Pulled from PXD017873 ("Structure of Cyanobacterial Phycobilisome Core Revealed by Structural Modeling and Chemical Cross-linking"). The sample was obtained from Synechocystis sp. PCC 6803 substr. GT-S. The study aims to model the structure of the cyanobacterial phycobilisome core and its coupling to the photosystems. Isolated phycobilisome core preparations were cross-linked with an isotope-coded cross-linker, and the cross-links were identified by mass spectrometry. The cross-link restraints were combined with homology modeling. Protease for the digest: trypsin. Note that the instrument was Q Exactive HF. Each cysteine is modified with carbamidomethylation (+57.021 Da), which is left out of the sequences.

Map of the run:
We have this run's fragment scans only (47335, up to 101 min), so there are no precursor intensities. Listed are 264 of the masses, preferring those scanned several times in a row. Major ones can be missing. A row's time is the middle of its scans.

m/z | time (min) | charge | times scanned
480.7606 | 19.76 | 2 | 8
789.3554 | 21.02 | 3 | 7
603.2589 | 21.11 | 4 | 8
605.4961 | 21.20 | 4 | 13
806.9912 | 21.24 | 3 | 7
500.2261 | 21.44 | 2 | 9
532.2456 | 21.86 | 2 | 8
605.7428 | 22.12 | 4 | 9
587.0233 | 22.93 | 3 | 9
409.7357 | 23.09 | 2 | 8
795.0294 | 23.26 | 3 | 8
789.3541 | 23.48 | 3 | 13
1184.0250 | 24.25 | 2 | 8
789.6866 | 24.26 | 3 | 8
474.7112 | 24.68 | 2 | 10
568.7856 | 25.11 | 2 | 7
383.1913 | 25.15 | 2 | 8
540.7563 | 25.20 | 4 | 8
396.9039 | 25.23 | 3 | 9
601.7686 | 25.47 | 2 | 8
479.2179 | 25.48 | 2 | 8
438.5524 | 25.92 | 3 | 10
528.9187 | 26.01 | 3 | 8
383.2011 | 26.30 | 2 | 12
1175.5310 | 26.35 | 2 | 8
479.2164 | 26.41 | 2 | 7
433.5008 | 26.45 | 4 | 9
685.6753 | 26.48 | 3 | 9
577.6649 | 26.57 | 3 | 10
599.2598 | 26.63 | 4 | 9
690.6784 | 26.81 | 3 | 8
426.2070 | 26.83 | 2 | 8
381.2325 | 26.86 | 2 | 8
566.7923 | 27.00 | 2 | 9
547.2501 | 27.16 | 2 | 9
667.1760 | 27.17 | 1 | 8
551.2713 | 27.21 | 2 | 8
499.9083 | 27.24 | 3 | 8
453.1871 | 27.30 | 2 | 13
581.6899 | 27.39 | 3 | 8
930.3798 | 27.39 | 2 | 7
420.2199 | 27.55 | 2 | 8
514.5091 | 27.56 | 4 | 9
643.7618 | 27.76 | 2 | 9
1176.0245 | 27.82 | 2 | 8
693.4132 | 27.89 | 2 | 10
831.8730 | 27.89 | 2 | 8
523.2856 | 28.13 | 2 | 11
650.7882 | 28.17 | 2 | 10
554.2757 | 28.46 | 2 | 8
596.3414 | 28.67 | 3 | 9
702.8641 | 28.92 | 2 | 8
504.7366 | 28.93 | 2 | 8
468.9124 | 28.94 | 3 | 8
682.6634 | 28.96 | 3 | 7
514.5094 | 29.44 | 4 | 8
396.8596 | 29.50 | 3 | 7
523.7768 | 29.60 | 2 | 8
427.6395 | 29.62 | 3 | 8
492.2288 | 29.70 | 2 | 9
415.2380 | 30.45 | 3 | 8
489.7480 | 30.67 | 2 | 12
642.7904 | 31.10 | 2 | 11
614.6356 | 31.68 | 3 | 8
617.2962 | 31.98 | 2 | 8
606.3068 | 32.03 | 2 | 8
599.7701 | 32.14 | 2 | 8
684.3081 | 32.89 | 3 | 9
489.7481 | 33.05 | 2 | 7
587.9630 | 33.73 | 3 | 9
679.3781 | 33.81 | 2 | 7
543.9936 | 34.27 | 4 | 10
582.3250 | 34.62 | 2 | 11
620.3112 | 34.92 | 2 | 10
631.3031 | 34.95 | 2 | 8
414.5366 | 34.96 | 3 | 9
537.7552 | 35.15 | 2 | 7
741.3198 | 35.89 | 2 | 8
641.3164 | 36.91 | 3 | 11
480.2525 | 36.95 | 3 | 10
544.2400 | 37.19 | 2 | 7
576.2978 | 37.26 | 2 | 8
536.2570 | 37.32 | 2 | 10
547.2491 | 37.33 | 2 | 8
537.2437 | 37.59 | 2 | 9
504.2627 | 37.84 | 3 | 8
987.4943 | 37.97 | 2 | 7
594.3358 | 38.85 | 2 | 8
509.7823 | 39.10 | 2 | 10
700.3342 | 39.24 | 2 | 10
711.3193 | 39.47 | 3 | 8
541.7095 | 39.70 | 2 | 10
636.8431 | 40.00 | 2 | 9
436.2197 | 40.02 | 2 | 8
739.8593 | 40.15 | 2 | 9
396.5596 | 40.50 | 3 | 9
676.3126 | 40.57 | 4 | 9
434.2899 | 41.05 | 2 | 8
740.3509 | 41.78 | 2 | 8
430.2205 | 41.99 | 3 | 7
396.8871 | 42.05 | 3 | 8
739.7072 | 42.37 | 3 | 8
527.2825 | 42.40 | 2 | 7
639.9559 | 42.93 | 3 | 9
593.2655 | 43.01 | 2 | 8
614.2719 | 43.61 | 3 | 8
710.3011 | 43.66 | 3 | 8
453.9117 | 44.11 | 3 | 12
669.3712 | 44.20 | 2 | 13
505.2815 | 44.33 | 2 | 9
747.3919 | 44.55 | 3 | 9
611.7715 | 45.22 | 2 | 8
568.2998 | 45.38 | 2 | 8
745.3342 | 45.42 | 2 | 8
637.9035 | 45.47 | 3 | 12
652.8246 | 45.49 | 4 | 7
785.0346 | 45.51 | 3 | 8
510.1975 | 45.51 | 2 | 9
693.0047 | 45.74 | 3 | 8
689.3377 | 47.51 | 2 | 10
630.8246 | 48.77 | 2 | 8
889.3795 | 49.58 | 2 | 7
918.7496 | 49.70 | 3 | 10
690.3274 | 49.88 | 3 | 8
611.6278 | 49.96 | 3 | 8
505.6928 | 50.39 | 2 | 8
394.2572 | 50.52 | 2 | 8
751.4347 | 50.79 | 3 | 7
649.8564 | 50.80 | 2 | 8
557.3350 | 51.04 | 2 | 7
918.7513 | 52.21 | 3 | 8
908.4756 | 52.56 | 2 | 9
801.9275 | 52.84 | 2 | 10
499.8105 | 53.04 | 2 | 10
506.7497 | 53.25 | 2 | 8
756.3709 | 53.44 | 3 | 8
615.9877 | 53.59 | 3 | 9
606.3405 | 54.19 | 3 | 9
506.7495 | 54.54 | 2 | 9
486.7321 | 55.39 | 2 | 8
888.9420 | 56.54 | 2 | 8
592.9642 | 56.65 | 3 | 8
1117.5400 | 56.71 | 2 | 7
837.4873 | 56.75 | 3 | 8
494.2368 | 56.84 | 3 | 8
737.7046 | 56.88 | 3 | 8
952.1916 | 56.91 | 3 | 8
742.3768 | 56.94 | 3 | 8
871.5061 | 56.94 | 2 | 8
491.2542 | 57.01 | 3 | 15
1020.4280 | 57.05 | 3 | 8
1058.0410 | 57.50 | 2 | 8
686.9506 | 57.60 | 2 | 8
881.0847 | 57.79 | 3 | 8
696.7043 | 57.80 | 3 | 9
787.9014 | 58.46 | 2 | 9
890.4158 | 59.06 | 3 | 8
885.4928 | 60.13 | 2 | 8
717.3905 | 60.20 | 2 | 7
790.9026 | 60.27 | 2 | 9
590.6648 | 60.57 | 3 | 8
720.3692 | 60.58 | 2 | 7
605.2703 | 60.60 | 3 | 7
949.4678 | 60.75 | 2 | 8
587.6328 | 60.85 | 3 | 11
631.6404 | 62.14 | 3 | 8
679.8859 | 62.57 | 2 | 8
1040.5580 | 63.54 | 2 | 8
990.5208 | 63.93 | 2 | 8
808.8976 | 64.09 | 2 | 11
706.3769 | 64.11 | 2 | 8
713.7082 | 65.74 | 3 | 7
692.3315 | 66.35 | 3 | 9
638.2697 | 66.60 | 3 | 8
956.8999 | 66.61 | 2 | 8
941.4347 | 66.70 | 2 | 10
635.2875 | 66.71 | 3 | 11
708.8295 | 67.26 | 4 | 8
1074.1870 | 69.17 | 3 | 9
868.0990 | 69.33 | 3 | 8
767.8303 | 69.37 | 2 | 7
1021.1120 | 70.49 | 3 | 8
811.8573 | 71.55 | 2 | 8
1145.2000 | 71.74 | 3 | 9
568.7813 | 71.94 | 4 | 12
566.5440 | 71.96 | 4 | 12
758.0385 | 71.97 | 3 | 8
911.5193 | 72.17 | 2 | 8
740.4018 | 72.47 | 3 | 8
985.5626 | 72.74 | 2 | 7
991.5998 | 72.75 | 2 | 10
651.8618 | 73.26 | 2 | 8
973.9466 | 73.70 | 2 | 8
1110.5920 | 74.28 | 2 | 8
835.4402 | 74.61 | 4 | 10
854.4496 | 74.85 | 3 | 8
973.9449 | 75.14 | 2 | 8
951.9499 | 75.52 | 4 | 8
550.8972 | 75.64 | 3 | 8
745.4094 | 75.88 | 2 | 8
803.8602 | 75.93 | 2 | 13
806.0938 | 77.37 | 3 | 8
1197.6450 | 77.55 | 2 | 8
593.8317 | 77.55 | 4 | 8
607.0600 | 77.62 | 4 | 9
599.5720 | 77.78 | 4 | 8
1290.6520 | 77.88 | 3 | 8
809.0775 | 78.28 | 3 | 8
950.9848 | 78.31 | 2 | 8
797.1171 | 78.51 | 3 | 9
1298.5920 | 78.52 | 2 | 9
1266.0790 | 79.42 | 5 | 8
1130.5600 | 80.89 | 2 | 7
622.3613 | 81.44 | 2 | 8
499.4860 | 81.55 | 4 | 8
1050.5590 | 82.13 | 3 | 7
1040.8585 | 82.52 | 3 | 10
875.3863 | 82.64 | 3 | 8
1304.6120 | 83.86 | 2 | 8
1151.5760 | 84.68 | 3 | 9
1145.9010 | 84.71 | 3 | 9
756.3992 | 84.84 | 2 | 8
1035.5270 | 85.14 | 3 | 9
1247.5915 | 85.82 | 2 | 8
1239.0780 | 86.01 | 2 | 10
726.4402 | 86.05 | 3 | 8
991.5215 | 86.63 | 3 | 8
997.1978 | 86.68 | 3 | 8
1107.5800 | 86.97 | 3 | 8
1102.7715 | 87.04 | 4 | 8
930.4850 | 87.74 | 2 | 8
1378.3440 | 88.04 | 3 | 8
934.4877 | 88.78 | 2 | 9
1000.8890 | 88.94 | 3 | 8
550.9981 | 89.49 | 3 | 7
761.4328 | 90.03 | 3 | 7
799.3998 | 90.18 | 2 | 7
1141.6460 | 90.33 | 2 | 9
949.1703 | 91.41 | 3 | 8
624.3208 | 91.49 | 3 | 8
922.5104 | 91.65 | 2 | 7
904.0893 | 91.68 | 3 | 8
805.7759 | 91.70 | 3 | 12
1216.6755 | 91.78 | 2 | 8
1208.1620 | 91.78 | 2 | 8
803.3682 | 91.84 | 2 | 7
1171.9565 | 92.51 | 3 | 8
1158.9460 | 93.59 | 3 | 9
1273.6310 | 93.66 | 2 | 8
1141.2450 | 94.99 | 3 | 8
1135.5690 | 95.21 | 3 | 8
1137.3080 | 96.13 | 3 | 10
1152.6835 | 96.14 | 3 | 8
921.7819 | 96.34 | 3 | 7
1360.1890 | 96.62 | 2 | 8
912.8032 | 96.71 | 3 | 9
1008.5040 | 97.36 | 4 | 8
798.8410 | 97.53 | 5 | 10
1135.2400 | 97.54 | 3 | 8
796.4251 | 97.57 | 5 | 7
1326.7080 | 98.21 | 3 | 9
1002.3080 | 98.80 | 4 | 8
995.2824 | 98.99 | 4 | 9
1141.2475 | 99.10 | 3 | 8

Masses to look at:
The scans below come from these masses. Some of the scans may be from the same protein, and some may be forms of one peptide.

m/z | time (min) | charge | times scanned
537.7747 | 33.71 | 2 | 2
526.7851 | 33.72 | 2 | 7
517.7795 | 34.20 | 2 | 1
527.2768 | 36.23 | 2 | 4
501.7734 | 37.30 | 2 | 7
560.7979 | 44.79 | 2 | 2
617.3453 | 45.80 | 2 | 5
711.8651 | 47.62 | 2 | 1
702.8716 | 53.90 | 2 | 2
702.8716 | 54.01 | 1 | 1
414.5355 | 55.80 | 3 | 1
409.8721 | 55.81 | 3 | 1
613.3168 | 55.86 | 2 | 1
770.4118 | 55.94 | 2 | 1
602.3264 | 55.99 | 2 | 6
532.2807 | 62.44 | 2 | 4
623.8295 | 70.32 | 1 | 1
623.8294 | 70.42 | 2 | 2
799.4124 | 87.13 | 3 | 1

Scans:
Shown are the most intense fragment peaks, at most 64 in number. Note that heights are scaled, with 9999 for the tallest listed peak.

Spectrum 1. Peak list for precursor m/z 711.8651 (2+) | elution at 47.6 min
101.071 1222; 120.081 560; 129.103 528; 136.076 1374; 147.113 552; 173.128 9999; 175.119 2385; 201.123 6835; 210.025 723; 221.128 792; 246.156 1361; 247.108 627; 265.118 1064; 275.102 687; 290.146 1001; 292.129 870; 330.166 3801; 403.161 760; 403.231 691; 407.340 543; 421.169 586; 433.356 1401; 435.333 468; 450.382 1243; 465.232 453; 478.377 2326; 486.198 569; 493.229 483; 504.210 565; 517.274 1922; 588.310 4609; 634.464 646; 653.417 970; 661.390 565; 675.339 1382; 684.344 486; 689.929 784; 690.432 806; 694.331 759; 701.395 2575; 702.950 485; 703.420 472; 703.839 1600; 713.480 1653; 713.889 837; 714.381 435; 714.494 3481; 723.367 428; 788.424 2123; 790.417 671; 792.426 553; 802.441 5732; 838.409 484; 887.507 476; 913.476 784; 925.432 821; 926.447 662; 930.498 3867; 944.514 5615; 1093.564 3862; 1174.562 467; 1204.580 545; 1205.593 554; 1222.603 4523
Proposed peptide: TVEYQTLANIDR
Confidence: 0.99
What each peak is:
a2	173.128
b2	201.123
y7	802.441
y5	588.310
y10	1222.603
y8	930.498
y9	1093.564
b3	330.166
y6	701.395
y1	175.119
y4	517.274
Y immonium	136.076
Q immonium	101.071
y2	290.146
int. YQ	292.129
y8-NH3	913.476
int. EYQ-H2O	403.161
y3	403.231
int. EYQ	421.169
b4	493.229
a4	465.232

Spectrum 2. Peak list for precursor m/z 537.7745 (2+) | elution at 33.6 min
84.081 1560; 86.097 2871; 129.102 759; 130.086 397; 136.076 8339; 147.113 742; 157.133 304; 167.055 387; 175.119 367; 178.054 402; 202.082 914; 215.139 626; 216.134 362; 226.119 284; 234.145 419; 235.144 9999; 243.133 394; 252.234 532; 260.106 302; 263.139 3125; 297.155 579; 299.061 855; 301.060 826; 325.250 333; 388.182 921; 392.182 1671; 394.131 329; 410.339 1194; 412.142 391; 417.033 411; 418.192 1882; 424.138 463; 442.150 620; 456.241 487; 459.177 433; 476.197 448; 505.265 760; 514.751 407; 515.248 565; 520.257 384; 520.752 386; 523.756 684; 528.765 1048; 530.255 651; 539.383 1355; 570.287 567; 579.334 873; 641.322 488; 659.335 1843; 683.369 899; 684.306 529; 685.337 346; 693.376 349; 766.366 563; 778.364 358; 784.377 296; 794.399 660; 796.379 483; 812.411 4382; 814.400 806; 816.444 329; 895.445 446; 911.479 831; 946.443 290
Proposed peptide: unknown

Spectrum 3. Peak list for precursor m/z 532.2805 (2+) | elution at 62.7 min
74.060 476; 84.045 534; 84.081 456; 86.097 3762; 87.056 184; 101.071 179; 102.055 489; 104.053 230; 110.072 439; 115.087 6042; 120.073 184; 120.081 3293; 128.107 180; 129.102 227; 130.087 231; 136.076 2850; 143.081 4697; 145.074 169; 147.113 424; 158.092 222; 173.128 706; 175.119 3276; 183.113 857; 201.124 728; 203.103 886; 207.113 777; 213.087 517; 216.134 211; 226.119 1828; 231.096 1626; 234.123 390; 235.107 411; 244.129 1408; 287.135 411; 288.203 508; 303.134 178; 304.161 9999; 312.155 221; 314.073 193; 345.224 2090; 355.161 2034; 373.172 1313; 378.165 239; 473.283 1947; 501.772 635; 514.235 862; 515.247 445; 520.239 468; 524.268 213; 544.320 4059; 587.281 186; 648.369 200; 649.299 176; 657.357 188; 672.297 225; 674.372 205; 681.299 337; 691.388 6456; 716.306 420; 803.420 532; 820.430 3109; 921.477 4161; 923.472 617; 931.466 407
Proposed peptide: [+43.0058]-VTEFAQGLR
Confidence: 0.90
What each peak is:
y6	691.388
a1	115.087
b1	143.081
y8	921.477
y5	544.320
L/I immonium	86.097
F immonium	120.081
y1	175.119
y7	820.430
y3	345.224
b3-H2O	355.161
y4	473.283
b2-H2O	226.119
int. TE	231.096
b2	244.129
b3	373.172
int. TE-CO	203.103
E-H2O immonium	84.045
int. TE-H2O	213.087
y2	288.203
E immonium	102.055
T immonium	74.060
b4	520.239
int. TEF	378.165
y1-NH3	158.092
a2	216.134
Q immonium	101.071

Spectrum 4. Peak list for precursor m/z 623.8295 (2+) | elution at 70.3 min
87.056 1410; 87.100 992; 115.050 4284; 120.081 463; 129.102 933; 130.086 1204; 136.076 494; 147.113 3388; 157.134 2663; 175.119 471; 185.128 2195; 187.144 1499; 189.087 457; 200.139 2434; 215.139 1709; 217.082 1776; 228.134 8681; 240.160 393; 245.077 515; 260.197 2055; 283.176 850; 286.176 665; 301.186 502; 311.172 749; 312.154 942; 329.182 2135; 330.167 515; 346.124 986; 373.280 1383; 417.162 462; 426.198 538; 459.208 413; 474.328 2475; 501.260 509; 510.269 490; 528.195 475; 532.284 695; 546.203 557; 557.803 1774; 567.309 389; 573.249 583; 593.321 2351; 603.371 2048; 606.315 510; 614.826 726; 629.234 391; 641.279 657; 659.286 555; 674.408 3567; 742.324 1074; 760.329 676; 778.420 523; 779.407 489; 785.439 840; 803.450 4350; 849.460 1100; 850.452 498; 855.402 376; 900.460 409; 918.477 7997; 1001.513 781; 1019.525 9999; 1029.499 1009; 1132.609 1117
Proposed peptide: [+43.0058]-ALTDEAETLLK
Confidence: 0.85
Also possible: another sequence or form, probability 0.15
What each peak is:
y9	1019.525
b2	228.134
y8	918.477
y7	803.450
b1	115.050
y6	674.408
y1	147.113
y4	474.328
a2	200.139
b3	329.182
y2	260.197
y5	603.371
int. TD	217.082
y10-H2O 2+	557.803
int. LT	215.139
int. LT-CO	187.144
a1	87.056
y3	373.280
y1-NH3	130.086
y10	1132.609
int. TDE	346.124
int. LTD-H2O	312.154
y1-H2O	129.102
y7-H2O	785.439
y9-H2O	1001.513
b3-H2O	311.172
precursor-H2O 2+	614.826
b5	573.249
b4-H2O	426.198
int. DE	245.077
int. LTD	330.167
y9-H2O 2+	501.260
a3	301.186
y9 2+	510.269
int. TDEA	417.162
int. TD-CO	189.087
int. LTDE	459.208
y8-H2O	900.460

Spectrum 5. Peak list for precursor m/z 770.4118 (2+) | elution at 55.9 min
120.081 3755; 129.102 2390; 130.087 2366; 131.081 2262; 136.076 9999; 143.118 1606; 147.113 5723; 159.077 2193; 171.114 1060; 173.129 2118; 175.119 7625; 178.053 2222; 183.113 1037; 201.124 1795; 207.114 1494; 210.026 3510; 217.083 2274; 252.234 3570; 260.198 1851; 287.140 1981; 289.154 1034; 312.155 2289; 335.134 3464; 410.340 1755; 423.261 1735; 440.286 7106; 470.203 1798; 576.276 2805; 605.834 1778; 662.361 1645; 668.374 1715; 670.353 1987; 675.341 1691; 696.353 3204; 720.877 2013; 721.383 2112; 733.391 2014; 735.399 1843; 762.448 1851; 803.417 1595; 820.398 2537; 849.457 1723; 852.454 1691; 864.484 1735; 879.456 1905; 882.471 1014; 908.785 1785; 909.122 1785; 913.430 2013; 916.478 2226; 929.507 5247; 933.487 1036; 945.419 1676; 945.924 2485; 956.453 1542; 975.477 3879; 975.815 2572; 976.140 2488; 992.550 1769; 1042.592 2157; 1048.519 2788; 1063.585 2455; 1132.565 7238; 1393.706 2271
Proposed peptide: VTEFAQGLRDYLK
Confidence: 0.99
What each peak is:
Y immonium	136.076
y1	147.113
F immonium	120.081
y9	1063.585
y1-H2O	129.102
y1-NH3	130.087
b3-H2O	312.155
b12	1393.706
a2	173.129
y12 2+ M+1	721.383
y12 2+	720.877
y11 2+	670.353
y2	260.198
b2	201.124
y10 2+	605.834
y8	992.550
y3	423.261
y7	864.484
b2-H2O	183.113

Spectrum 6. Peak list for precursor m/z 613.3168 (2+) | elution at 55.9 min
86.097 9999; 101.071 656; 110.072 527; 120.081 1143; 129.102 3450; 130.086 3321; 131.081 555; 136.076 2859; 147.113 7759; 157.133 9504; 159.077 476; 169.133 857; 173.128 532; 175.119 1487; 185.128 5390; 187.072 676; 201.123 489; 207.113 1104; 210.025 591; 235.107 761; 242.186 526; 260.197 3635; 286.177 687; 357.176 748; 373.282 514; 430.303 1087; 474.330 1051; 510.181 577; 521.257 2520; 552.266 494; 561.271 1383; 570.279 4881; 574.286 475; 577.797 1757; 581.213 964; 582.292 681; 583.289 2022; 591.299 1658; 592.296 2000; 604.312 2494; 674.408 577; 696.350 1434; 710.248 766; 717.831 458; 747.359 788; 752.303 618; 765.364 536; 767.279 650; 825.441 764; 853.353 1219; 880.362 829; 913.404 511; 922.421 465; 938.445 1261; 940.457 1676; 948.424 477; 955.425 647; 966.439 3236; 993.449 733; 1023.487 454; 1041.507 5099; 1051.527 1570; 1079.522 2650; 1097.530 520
Relative to scan 4, this peptide measures about 21.03 Da lighter. Shared peaks include that scan's y1, y2, y3, y4 and y6.
Proposed peptide: ALTDEAETLLK and a sodium ion in place of a proton (+21.982 Da), position not fixed by the fragments
Confidence: 0.90
What each peak is:
L/I immonium	86.097
a2	157.133
y1	147.113
b2	185.128
y9	1041.507
y2	260.197
y1-H2O	129.102
y1-NH3	130.086
b9	966.439
b10	1079.522
y9 2+	521.257
precursor-H2O 2+	604.312
y10 2+	577.797
y8	940.457
a10	1051.527
a9	938.445
b8	853.353
y4	474.330
b3	286.177
b7	752.303
y6	674.408
y2-H2O	242.186
y3	373.282
b9-H2O	948.424
y9-H2O	1023.487

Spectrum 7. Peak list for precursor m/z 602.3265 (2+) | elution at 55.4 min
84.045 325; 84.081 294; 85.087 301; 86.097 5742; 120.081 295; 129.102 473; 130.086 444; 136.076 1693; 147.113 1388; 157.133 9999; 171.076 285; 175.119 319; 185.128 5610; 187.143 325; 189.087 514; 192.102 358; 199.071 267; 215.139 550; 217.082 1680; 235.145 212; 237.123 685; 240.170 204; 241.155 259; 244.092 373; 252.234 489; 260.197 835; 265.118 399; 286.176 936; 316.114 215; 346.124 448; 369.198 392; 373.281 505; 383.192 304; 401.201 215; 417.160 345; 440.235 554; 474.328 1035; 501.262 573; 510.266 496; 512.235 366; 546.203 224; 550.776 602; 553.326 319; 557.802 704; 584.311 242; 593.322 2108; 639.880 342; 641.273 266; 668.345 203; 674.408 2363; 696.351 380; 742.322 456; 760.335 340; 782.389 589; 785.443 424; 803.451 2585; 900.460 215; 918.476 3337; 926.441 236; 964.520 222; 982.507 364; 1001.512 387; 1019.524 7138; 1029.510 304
Relative to scan 6, this peptide measures about 21.98 Da lighter. The peaks in common include scan 6's b2, b3, y1, y2, y3, y4 and y6. Shifted by that mass, divided by the ion's charge: scan 6's y8 to 918.476, y9 to 1019.524, y9 2+ to 510.266.
Proposed peptide: ALTDEAETLLK
Confidence: 0.99
What each peak is:
a2	157.133
y9	1019.524
L/I immonium	86.097
b2	185.128
y8	918.476
y7	803.451
y6	674.408
precursor-H2O 2+	593.322
int. TD	217.082
y1	147.113
y4	474.328
b3	286.176
y2	260.197
y10-H2O 2+	557.802
y9-H2O 2+	501.262
int. LT	215.139
int. TD-CO	189.087
y3	373.281
y9 2+	510.266
y1-H2O	129.102
int. TDE	346.124
y1-NH3	130.086
y7-H2O	785.443
y9-H2O	1001.512
b5-H2O	512.235
int. TDEA	417.160
int. LT-CO	187.143
E-H2O immonium	84.045
b4-H2O	383.192
K-NH3 immonium	84.081
int. TD-H2O	199.071
b9-H2O	926.441
int. DEA	316.114
y8-H2O	900.460
b4	401.201

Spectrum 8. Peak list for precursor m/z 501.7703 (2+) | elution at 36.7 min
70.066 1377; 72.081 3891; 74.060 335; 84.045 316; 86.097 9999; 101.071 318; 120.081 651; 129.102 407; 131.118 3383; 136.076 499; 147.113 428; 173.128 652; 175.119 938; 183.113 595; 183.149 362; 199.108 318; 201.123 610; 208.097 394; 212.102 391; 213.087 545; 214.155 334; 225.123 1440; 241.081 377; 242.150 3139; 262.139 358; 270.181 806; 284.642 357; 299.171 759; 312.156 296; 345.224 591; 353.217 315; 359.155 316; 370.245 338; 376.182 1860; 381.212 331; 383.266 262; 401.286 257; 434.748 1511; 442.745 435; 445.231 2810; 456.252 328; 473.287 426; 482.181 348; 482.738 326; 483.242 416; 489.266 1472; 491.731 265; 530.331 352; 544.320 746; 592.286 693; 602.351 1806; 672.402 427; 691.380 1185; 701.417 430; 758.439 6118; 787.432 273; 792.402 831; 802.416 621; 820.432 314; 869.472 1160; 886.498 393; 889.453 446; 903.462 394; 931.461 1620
Proposed peptide: VTE[-18.0106]FAQGLR
Confidence: 0.40
Also possible: VT[-18.0106]EFAQGLR, probability 0.30; another sequence or form, probability 0.30
Too few site-determining ions to place the modification firmly.
What each peak is (best match):
L/I immonium	86.097
V immonium	72.081
y6	691.380
y1	175.119
int. QGL	299.171
y5	544.320
a2	173.128
F immonium	120.081
y7	802.416
b2	201.123
b2-H2O	183.113
y3	345.224
y4	473.287
y8	903.462
T immonium	74.060
y4-NH3	456.252
Q immonium	101.071
Q-NH3 immonium	84.045
b3	312.156

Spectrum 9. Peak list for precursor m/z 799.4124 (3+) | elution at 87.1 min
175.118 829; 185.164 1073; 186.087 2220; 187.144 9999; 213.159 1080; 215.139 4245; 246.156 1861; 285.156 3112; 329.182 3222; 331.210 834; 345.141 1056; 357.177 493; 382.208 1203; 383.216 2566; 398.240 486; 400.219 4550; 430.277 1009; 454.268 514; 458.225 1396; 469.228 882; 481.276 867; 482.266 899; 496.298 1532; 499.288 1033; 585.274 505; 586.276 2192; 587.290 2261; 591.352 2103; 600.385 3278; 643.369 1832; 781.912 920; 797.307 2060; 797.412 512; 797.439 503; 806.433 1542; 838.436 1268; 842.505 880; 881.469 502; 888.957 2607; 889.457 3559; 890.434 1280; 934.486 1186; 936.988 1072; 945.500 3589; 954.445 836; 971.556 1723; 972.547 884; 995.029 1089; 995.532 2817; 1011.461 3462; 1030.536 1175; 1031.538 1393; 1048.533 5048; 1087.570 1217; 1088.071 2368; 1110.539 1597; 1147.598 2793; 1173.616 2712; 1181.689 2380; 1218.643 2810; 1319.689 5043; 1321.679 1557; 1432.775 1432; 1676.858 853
Proposed peptide: YVRPDQMILGIVGDFDSETIK
Confidence: 0.90
What each peak is:
y9	1011.461
b10	1173.616
y10	1110.539
b7	890.434
y8	954.445

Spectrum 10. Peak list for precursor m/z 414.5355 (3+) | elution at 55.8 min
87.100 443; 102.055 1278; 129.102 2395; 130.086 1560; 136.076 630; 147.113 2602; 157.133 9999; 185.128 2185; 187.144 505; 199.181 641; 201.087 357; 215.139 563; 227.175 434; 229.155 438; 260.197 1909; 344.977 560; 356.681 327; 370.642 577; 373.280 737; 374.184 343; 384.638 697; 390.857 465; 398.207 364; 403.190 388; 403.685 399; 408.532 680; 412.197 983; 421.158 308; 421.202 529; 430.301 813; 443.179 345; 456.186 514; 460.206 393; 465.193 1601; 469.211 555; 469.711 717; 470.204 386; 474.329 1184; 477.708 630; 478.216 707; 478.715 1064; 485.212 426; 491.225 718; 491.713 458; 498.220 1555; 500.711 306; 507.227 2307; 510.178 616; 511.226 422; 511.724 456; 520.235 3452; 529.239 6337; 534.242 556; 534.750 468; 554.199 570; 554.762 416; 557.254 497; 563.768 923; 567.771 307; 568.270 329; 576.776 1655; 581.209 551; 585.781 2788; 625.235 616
Against scan 7, the neutral mass is about 37.95 Da heavier. Recurring here: scan 7's b2, y1, y2, y3 and y4. Moved by the same mass, divided by the ion's charge: scan 7's y9 2+ to 529.239.
Proposed peptide: ALTDEAETLLK, carrying a calcium ion in place of two protons (+37.947 Da) at an undetermined site
Confidence: 0.90
What each peak is:
a2	157.133
y9 2+	529.239
y9-H2O 2+	520.235
y10 2+	585.781
y1	147.113
y1-H2O	129.102
b2	185.128
y2	260.197
y10-H2O 2+	576.776
y1-NH3	130.086
E immonium	102.055
y4	474.329
y8 2+	478.715
y7-H2O 2+	412.197
y3	373.280
y8-H2O 2+	469.711
precursor-H2O 3+	408.532
int. LL-CO	199.181
int. LT	215.139
y7 2+	421.202
y3 2+	187.144
y10 3+	390.857
y4-NH3 2+	229.155
int. LL	227.175
y8-NH3 2+	470.204
int. EA	201.087
y6 2+	356.681

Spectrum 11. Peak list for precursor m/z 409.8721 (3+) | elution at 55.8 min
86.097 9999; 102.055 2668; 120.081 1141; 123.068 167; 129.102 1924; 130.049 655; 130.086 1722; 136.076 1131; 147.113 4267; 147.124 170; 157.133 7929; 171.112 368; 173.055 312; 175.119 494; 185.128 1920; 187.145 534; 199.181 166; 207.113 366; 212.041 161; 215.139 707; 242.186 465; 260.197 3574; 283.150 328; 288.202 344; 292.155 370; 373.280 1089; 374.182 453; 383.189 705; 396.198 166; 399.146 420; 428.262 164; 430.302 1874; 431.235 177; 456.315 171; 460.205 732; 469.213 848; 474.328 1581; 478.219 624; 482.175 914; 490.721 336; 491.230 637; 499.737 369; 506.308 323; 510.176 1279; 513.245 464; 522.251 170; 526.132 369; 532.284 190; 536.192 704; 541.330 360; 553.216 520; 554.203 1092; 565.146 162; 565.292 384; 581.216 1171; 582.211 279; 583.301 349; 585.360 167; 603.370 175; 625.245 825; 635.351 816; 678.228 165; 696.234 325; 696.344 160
Compared with scan 7, the neutral mass is about 23.96 Da heavier. Recurring here: that scan's b2, y1, y2, y3 and y4.
Proposed peptide: ALTDEAETLLK plus an aluminium ion in place of three protons (+23.958 Da), site not determined
Confidence: 0.90
What each peak is:
L/I immonium	86.097
a2	157.133
y1	147.113
y2	260.197
E immonium	102.055
y1-H2O	129.102
b2	185.128
y1-NH3	130.086
y4	474.328
b5	554.203
y3	373.280
b6	625.245
int. LT	215.139
b5-H2O	536.192
y3 2+	187.145
y2-H2O	242.186
y9-H2O 2+	513.245
y5	603.370
y4-H2O	456.315
y5-H2O	585.360

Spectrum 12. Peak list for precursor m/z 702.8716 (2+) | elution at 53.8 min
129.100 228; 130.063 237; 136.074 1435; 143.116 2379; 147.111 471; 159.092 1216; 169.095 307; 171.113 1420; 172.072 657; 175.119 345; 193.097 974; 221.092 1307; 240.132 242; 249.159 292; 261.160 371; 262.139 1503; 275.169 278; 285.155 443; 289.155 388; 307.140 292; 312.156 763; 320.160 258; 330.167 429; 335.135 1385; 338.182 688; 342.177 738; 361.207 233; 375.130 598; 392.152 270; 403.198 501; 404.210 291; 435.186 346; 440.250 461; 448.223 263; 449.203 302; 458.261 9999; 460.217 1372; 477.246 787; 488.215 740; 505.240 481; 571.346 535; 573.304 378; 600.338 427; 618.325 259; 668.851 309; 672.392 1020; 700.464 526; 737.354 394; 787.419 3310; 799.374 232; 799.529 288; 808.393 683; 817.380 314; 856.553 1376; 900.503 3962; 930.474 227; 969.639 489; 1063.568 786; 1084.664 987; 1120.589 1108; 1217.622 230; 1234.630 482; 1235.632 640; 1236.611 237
Proposed peptide: GLNGYIDTIPVDK
Confidence: 0.99
What each peak is:
y4	458.261
y8	900.503
y7	787.419
a2	143.116
y2	262.139
Y immonium	136.074
b2	171.113
int. NGY	335.135
int. GY	221.092
y10	1120.589
y6	672.392
int. GY-CO	193.097
a5	477.246
y9	1063.568
int. PVD	312.156
b5-NH3	488.215
b4	342.177
int. NG	172.072
y11 M+1	1235.632
y5	571.346
y11	1234.630
b5	505.240
y1	147.111
y4-H2O	440.250
b3	285.155
int. IDT	330.167
b8-NH3	817.380
int. GYID	449.203
b6	618.325
y3	361.207

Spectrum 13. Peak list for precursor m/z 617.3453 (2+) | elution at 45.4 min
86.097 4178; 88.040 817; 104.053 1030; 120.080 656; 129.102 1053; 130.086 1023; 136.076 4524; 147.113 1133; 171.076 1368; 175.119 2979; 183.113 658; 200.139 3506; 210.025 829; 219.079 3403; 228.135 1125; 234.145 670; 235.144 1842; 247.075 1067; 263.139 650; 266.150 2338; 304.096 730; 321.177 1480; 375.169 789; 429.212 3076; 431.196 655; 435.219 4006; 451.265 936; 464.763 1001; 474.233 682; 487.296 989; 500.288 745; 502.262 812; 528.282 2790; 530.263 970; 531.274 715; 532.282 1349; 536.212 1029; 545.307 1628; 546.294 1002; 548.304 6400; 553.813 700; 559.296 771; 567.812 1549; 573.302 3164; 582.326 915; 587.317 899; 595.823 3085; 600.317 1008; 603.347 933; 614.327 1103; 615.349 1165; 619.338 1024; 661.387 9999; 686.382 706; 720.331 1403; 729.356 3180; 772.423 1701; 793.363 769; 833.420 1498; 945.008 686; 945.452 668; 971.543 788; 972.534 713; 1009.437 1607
Proposed peptide: AKYVE[-18.0106]IINSSK
Confidence: 0.90
What each peak is:
y6	661.387
y5	548.304
Y immonium	136.076
L/I immonium	86.097
y4	435.219
b2	200.139
b5	573.302
int. YV-CO	235.144
y7	772.423
a5	545.307
y3	321.177
y1	147.113
int. IN	228.135
y1-H2O	129.102
y1-NH3	130.086
int. KYVE[-18.0106]	502.262
y5-NH3	531.274
b6	686.382
y2	234.145
b2-NH3	183.113
int. YV	263.139

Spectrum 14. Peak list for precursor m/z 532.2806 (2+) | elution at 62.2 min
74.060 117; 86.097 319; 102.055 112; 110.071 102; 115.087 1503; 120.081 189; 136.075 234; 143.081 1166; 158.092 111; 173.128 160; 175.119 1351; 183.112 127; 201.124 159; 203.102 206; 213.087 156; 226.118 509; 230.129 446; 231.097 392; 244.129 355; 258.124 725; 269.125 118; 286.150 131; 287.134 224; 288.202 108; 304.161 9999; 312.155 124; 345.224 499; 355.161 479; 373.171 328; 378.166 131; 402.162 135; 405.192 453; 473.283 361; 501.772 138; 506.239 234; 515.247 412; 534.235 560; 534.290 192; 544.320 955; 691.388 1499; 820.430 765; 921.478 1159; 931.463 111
The same precursor as scan 3 and at about the same time. Shared peaks include that scan's y1, y2, y3, y4, y5, y6, y7 and y8.
Proposed peptide: [+43.0058]-VTEFAQGLR
Confidence: 0.90
What each peak is:
a1	115.087
y6	691.388
y1	175.119
b1	143.081
y8	921.478
y5	544.320
y7	820.430
b2-H2O	226.118
y3	345.224
b3-H2O	355.161
int. TE	231.097
y4	473.283
b2	244.129
b3	373.171
L/I immonium	86.097
int. TE-CO	203.102
F immonium	120.081
int. TE-H2O	213.087
int. TEF	378.166
T immonium	74.060
E immonium	102.055
y1-NH3	158.092
y2	288.202

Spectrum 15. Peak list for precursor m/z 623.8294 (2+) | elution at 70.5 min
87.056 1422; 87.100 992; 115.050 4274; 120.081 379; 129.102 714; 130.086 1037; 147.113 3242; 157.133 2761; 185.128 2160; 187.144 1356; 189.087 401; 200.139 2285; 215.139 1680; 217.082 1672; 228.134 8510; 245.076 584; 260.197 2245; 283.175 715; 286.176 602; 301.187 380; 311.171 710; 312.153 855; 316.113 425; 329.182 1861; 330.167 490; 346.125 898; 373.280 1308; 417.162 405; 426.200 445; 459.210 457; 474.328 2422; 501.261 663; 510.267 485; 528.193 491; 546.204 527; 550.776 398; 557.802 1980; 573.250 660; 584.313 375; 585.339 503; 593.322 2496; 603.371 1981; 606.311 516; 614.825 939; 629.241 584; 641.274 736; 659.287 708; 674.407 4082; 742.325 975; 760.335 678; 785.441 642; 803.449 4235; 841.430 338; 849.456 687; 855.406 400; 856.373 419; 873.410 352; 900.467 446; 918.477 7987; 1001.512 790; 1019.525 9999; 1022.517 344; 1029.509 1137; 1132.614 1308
Same precursor as scan 4 and at about the same time. The peaks in common include scan 4's y4, y5, y6, y7, y8, y9, y9 2+ and y10.
Proposed peptide: [+43.0058]-ALTDEAETLLK
Confidence: 0.85
Also possible: another sequence or form, probability 0.15
What each peak is:
y9	1019.525
b2	228.134
y8	918.477
b1	115.050
y7	803.449
y6	674.407
y1	147.113
y4	474.328
a2	200.139
y2	260.197
y5	603.371
y10-H2O 2+	557.802
b3	329.182
int. LT	215.139
int. TD	217.082
a1	87.056
int. LT-CO	187.144
y3	373.280
y10	1132.614
y1-NH3	130.086
precursor-H2O 2+	614.825
int. TDE	346.125
int. LTD-H2O	312.153
y9-H2O	1001.512
y1-H2O	129.102
b3-H2O	311.171
y9-H2O 2+	501.261
b5	573.250
y7-H2O	785.441
int. DE	245.076
int. LTD	330.167
y9 2+	510.267
int. LTDE	459.210
y8-H2O	900.467
b4-H2O	426.200
int. DEA	316.113
b8-H2O	856.373
int. TDEA	417.162
int. TD-CO	189.087
a3	301.187

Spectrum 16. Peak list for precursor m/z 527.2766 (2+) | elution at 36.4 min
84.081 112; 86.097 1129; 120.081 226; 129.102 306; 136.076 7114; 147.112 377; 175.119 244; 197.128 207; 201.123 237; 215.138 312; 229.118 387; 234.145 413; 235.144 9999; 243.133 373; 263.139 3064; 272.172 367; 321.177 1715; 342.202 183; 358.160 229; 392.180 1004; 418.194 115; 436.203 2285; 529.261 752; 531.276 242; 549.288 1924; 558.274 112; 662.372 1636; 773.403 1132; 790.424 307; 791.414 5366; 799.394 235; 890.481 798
Relative to scan 13, this peptide measures about 180.14 Da lighter. The peaks in common include that scan's y1, y2 and y3.
Proposed peptide: YVEIIN[+0.9840]SSK
Confidence: 0.99
What each peak is:
a2	235.144
Y immonium	136.076
y7	791.414
b2	263.139
y4	436.203
y5	549.288
y3	321.177
y6	662.372
y7-H2O	773.403
L/I immonium	86.097
b3	392.180
y8	890.481
y2	234.145
int. VE	229.118
y1	147.112
int. EI	243.133
int. EI-CO	215.138
y1-H2O	129.102
y5-H2O	531.276
int. VE-CO	201.123
int. VEI	342.202
y4-H2O	418.194
K-NH3 immonium	84.081

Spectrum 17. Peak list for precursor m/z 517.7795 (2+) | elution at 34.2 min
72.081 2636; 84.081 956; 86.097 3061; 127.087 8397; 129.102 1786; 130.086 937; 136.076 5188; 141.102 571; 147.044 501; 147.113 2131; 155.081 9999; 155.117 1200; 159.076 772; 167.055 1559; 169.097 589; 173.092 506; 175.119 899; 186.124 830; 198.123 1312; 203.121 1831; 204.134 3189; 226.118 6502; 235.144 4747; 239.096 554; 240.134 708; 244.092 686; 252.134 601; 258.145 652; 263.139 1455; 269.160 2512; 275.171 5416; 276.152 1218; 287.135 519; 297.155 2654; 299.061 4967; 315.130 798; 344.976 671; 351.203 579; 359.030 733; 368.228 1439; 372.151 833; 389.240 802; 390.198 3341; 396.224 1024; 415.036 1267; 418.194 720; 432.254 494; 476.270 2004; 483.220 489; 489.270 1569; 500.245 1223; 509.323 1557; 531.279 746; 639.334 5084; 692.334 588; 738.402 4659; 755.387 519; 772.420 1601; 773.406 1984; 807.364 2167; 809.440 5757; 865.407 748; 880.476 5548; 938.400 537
Proposed peptide: unassigned

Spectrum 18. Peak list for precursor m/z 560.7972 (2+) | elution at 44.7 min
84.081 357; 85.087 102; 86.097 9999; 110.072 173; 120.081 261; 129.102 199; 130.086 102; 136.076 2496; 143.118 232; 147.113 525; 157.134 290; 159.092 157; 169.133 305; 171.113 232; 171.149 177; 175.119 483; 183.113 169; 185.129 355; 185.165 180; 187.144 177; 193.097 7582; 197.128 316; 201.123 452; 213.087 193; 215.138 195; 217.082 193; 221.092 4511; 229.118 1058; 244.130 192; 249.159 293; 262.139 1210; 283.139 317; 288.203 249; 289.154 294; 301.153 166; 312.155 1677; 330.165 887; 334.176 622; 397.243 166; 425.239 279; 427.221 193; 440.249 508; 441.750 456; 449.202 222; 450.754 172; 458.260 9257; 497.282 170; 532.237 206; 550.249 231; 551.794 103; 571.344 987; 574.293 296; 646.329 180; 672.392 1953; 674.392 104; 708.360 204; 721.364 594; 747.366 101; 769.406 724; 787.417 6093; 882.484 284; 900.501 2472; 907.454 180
Against scan 12, the neutral mass is about 284.15 Da lighter. Recurring here: that scan's y1, y2, y4, y5, y6, y7 and y8. Moved by the same mass: scan 12's b5 to 221.092 (b2 here), b6 to 334.176 (b3 here).
Proposed peptide: GYIDTIPVDK
Confidence: 0.99
What each peak is:
L/I immonium	86.097
y4	458.260
a2	193.097
y7	787.417
b2	221.092
Y immonium	136.076
y8	900.501
y6	672.392
int. PVD	312.155
y2	262.139
int. ID	229.118
y5	571.344
int. IDT	330.165
y7-H2O	769.406
b3	334.176
y1	147.113
y4-H2O	440.249
y8-H2O 2+	441.750
int. ID-CO	201.123
K-NH3 immonium	84.081
int. PV	197.128
int. PV-CO	169.133
y8-H2O	882.484
int. IPVD	425.239
b5	550.249
b4	449.202
b5-H2O	532.237
y1-H2O	129.102
int. TI	215.138
int. DT	217.082
y2-H2O	244.130
int. TI-CO	187.144
y8 2+	450.754
precursor-H2O 2+	551.794
y1-NH3	130.086

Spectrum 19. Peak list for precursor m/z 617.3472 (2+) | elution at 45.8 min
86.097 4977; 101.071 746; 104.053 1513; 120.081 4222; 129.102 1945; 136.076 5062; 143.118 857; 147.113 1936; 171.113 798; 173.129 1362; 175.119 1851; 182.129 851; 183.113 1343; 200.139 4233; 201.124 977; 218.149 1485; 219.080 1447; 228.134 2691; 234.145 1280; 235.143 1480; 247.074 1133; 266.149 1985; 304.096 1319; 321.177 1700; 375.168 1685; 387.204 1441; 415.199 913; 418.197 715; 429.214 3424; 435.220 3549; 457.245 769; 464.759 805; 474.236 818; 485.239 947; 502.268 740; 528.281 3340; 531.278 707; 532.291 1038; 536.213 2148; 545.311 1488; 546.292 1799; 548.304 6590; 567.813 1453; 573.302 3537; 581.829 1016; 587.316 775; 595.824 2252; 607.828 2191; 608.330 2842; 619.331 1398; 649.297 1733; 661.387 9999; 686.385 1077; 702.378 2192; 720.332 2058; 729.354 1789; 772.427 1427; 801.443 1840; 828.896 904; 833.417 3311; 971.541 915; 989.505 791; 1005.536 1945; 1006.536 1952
Same precursor as scan 13 and at about the same time. Shared peaks include scan 13's b5, b6, y1, y2, y3, y4, y5 and y6.
Proposed peptide: AKYVE[-18.0106]IINSSK
Confidence: 0.90
What each peak is:
y6	661.387
y5	548.304
Y immonium	136.076
L/I immonium	86.097
b2	200.139
y4	435.220
b5	573.302
int. IN	228.134
y1-H2O	129.102
y1	147.113
y3	321.177
a5	545.311
b2-NH3	183.113
y2	234.145
b6	686.385
y10 2+	581.829
b2-H2O	182.129
int. KYVE[-18.0106]	502.268
y4-NH3	418.197
y5-NH3	531.278

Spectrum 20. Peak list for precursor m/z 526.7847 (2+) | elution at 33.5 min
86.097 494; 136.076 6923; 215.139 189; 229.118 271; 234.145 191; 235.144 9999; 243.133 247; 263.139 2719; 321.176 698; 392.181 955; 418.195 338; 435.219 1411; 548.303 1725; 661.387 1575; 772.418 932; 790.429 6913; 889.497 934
Compared with scan 16, this peptide measures about 0.98 Da lighter. Recurring here: that scan's b2, b3, y2 and y3. Moved by the same mass: that scan's y4 to 435.219, y5 to 548.303, y6 to 661.387, y7 to 790.429, y8 to 889.497.
Proposed peptide: YVEIINSSK
Confidence: 0.99
What each peak is:
a2	235.144
Y immonium	136.076
y7	790.429
b2	263.139
y5	548.303
y6	661.387
y4	435.219
b3	392.181
y8	889.497
y7-H2O	772.418
y3	321.176
L/I immonium	86.097
y4-NH3	418.195
int. VE	229.118
int. EI	243.133
y2	234.145
int. EI-CO	215.139

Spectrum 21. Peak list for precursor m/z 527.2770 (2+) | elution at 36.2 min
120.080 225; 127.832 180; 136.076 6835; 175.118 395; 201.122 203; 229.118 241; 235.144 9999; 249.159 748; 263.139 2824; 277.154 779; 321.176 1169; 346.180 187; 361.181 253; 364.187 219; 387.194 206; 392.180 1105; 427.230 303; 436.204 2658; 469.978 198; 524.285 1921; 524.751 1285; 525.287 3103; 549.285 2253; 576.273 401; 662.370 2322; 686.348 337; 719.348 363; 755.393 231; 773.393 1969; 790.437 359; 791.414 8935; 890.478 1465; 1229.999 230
Same precursor as scan 16 and at about the same time. The peaks in common include that scan's b2, b3, y3, y4, y5, y6, y7 and y8.
Proposed peptide: YVEIIN[+0.9840]SSK
Confidence: 0.99
What each peak is:
a2	235.144
y7	791.414
Y immonium	136.076
b2	263.139
y4	436.204
y6	662.370
y5	549.285
y7-H2O	773.393
y8	890.478
y3	321.176
b3	392.180
int. VE	229.118
a3	364.187
int. VE-CO	201.122

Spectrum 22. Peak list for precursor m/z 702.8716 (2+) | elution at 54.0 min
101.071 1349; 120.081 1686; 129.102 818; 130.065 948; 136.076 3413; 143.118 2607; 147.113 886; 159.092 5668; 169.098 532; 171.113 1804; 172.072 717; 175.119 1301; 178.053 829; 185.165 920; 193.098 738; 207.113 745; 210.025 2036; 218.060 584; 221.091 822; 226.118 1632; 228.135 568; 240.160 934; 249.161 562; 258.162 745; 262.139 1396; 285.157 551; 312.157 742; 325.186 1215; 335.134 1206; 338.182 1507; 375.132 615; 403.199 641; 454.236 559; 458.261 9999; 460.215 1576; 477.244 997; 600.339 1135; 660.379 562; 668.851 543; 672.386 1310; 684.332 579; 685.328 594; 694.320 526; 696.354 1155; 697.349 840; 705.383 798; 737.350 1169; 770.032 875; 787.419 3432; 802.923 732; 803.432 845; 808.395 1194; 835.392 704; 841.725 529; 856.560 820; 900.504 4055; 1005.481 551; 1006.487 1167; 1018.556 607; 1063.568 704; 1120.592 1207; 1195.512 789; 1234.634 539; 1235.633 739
The same precursor as scan 12 and at about the same time. Recurring here: scan 12's y2, y4, y6, y7, y8, y9, y10 and y11.
Proposed peptide: GLNGYIDTIPVDK
Confidence: 0.99
What each peak is:
y4	458.261
y8	900.504
y7	787.419
Y immonium	136.076
a2	143.118
b2	171.113
y2	262.139
y6	672.386
y10	1120.592
int. NGY	335.134
y1	147.113
y1-H2O	129.102
int. PVD	312.157
y11 M+1	1235.633
y9	1063.568
b3	285.157
y11	1234.634

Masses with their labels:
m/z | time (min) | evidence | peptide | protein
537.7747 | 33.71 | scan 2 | unlabelled | -
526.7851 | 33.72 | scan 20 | YVEIINSSK | atpA
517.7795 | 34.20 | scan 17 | unlabelled | -
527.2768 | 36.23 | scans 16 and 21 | YVEIIN[+0.9840]SSK | atpA
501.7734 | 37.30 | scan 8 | VTE[-18.0106]FAQGLR (only a guess) | atpA, if the peptide is right
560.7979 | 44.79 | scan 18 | GYIDTIPVDK | atpA
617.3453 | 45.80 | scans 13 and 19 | AKYVE[-18.0106]IINSSK | atpA
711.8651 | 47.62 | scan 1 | TVEYQTLANIDR | ymxG
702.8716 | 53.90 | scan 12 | GLNGYIDTIPVDK | atpA
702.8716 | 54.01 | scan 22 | GLNGYIDTIPVDK | atpA
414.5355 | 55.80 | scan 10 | ALTDEAETLLK with a calcium ion in place of two protons (+37.947 Da) (unlocalised) | atpA
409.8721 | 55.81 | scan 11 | ALTDEAETLLK + an aluminium ion in place of three protons (+23.958 Da) (site open) | atpA
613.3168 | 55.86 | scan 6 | ALTDEAETLLK + a sodium ion in place of a proton (+21.982 Da) (site open) | atpA
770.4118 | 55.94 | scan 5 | VTEFAQGLRDYLK | atpA
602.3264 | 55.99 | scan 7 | ALTDEAETLLK | atpA
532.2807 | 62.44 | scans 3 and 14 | [+43.0058]-VTEFAQGLR | atpA
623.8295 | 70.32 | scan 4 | [+43.0058]-ALTDEAETLLK | atpA
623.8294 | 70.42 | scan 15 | [+43.0058]-ALTDEAETLLK | atpA
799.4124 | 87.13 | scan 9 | YVRPDQMILGIVGDFDSETIK | ymxG

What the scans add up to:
- Scans 1 and 9: 2 peptides of Processing protease (ymxG, P74016). These scans cover residues 233-244 and 254-274 of its 513 residues.
- Scans 3, 4, 5, 6, 7, 10, 11, 12, 13, 14, 15, 16, 18, 19, 20, 21 and 22: 7 peptides of ATP synthase subunit alpha (atpA, P27179). These scans cover residues 441-466 and 470-491 of its 503 residues. Scan 8 may belong here too.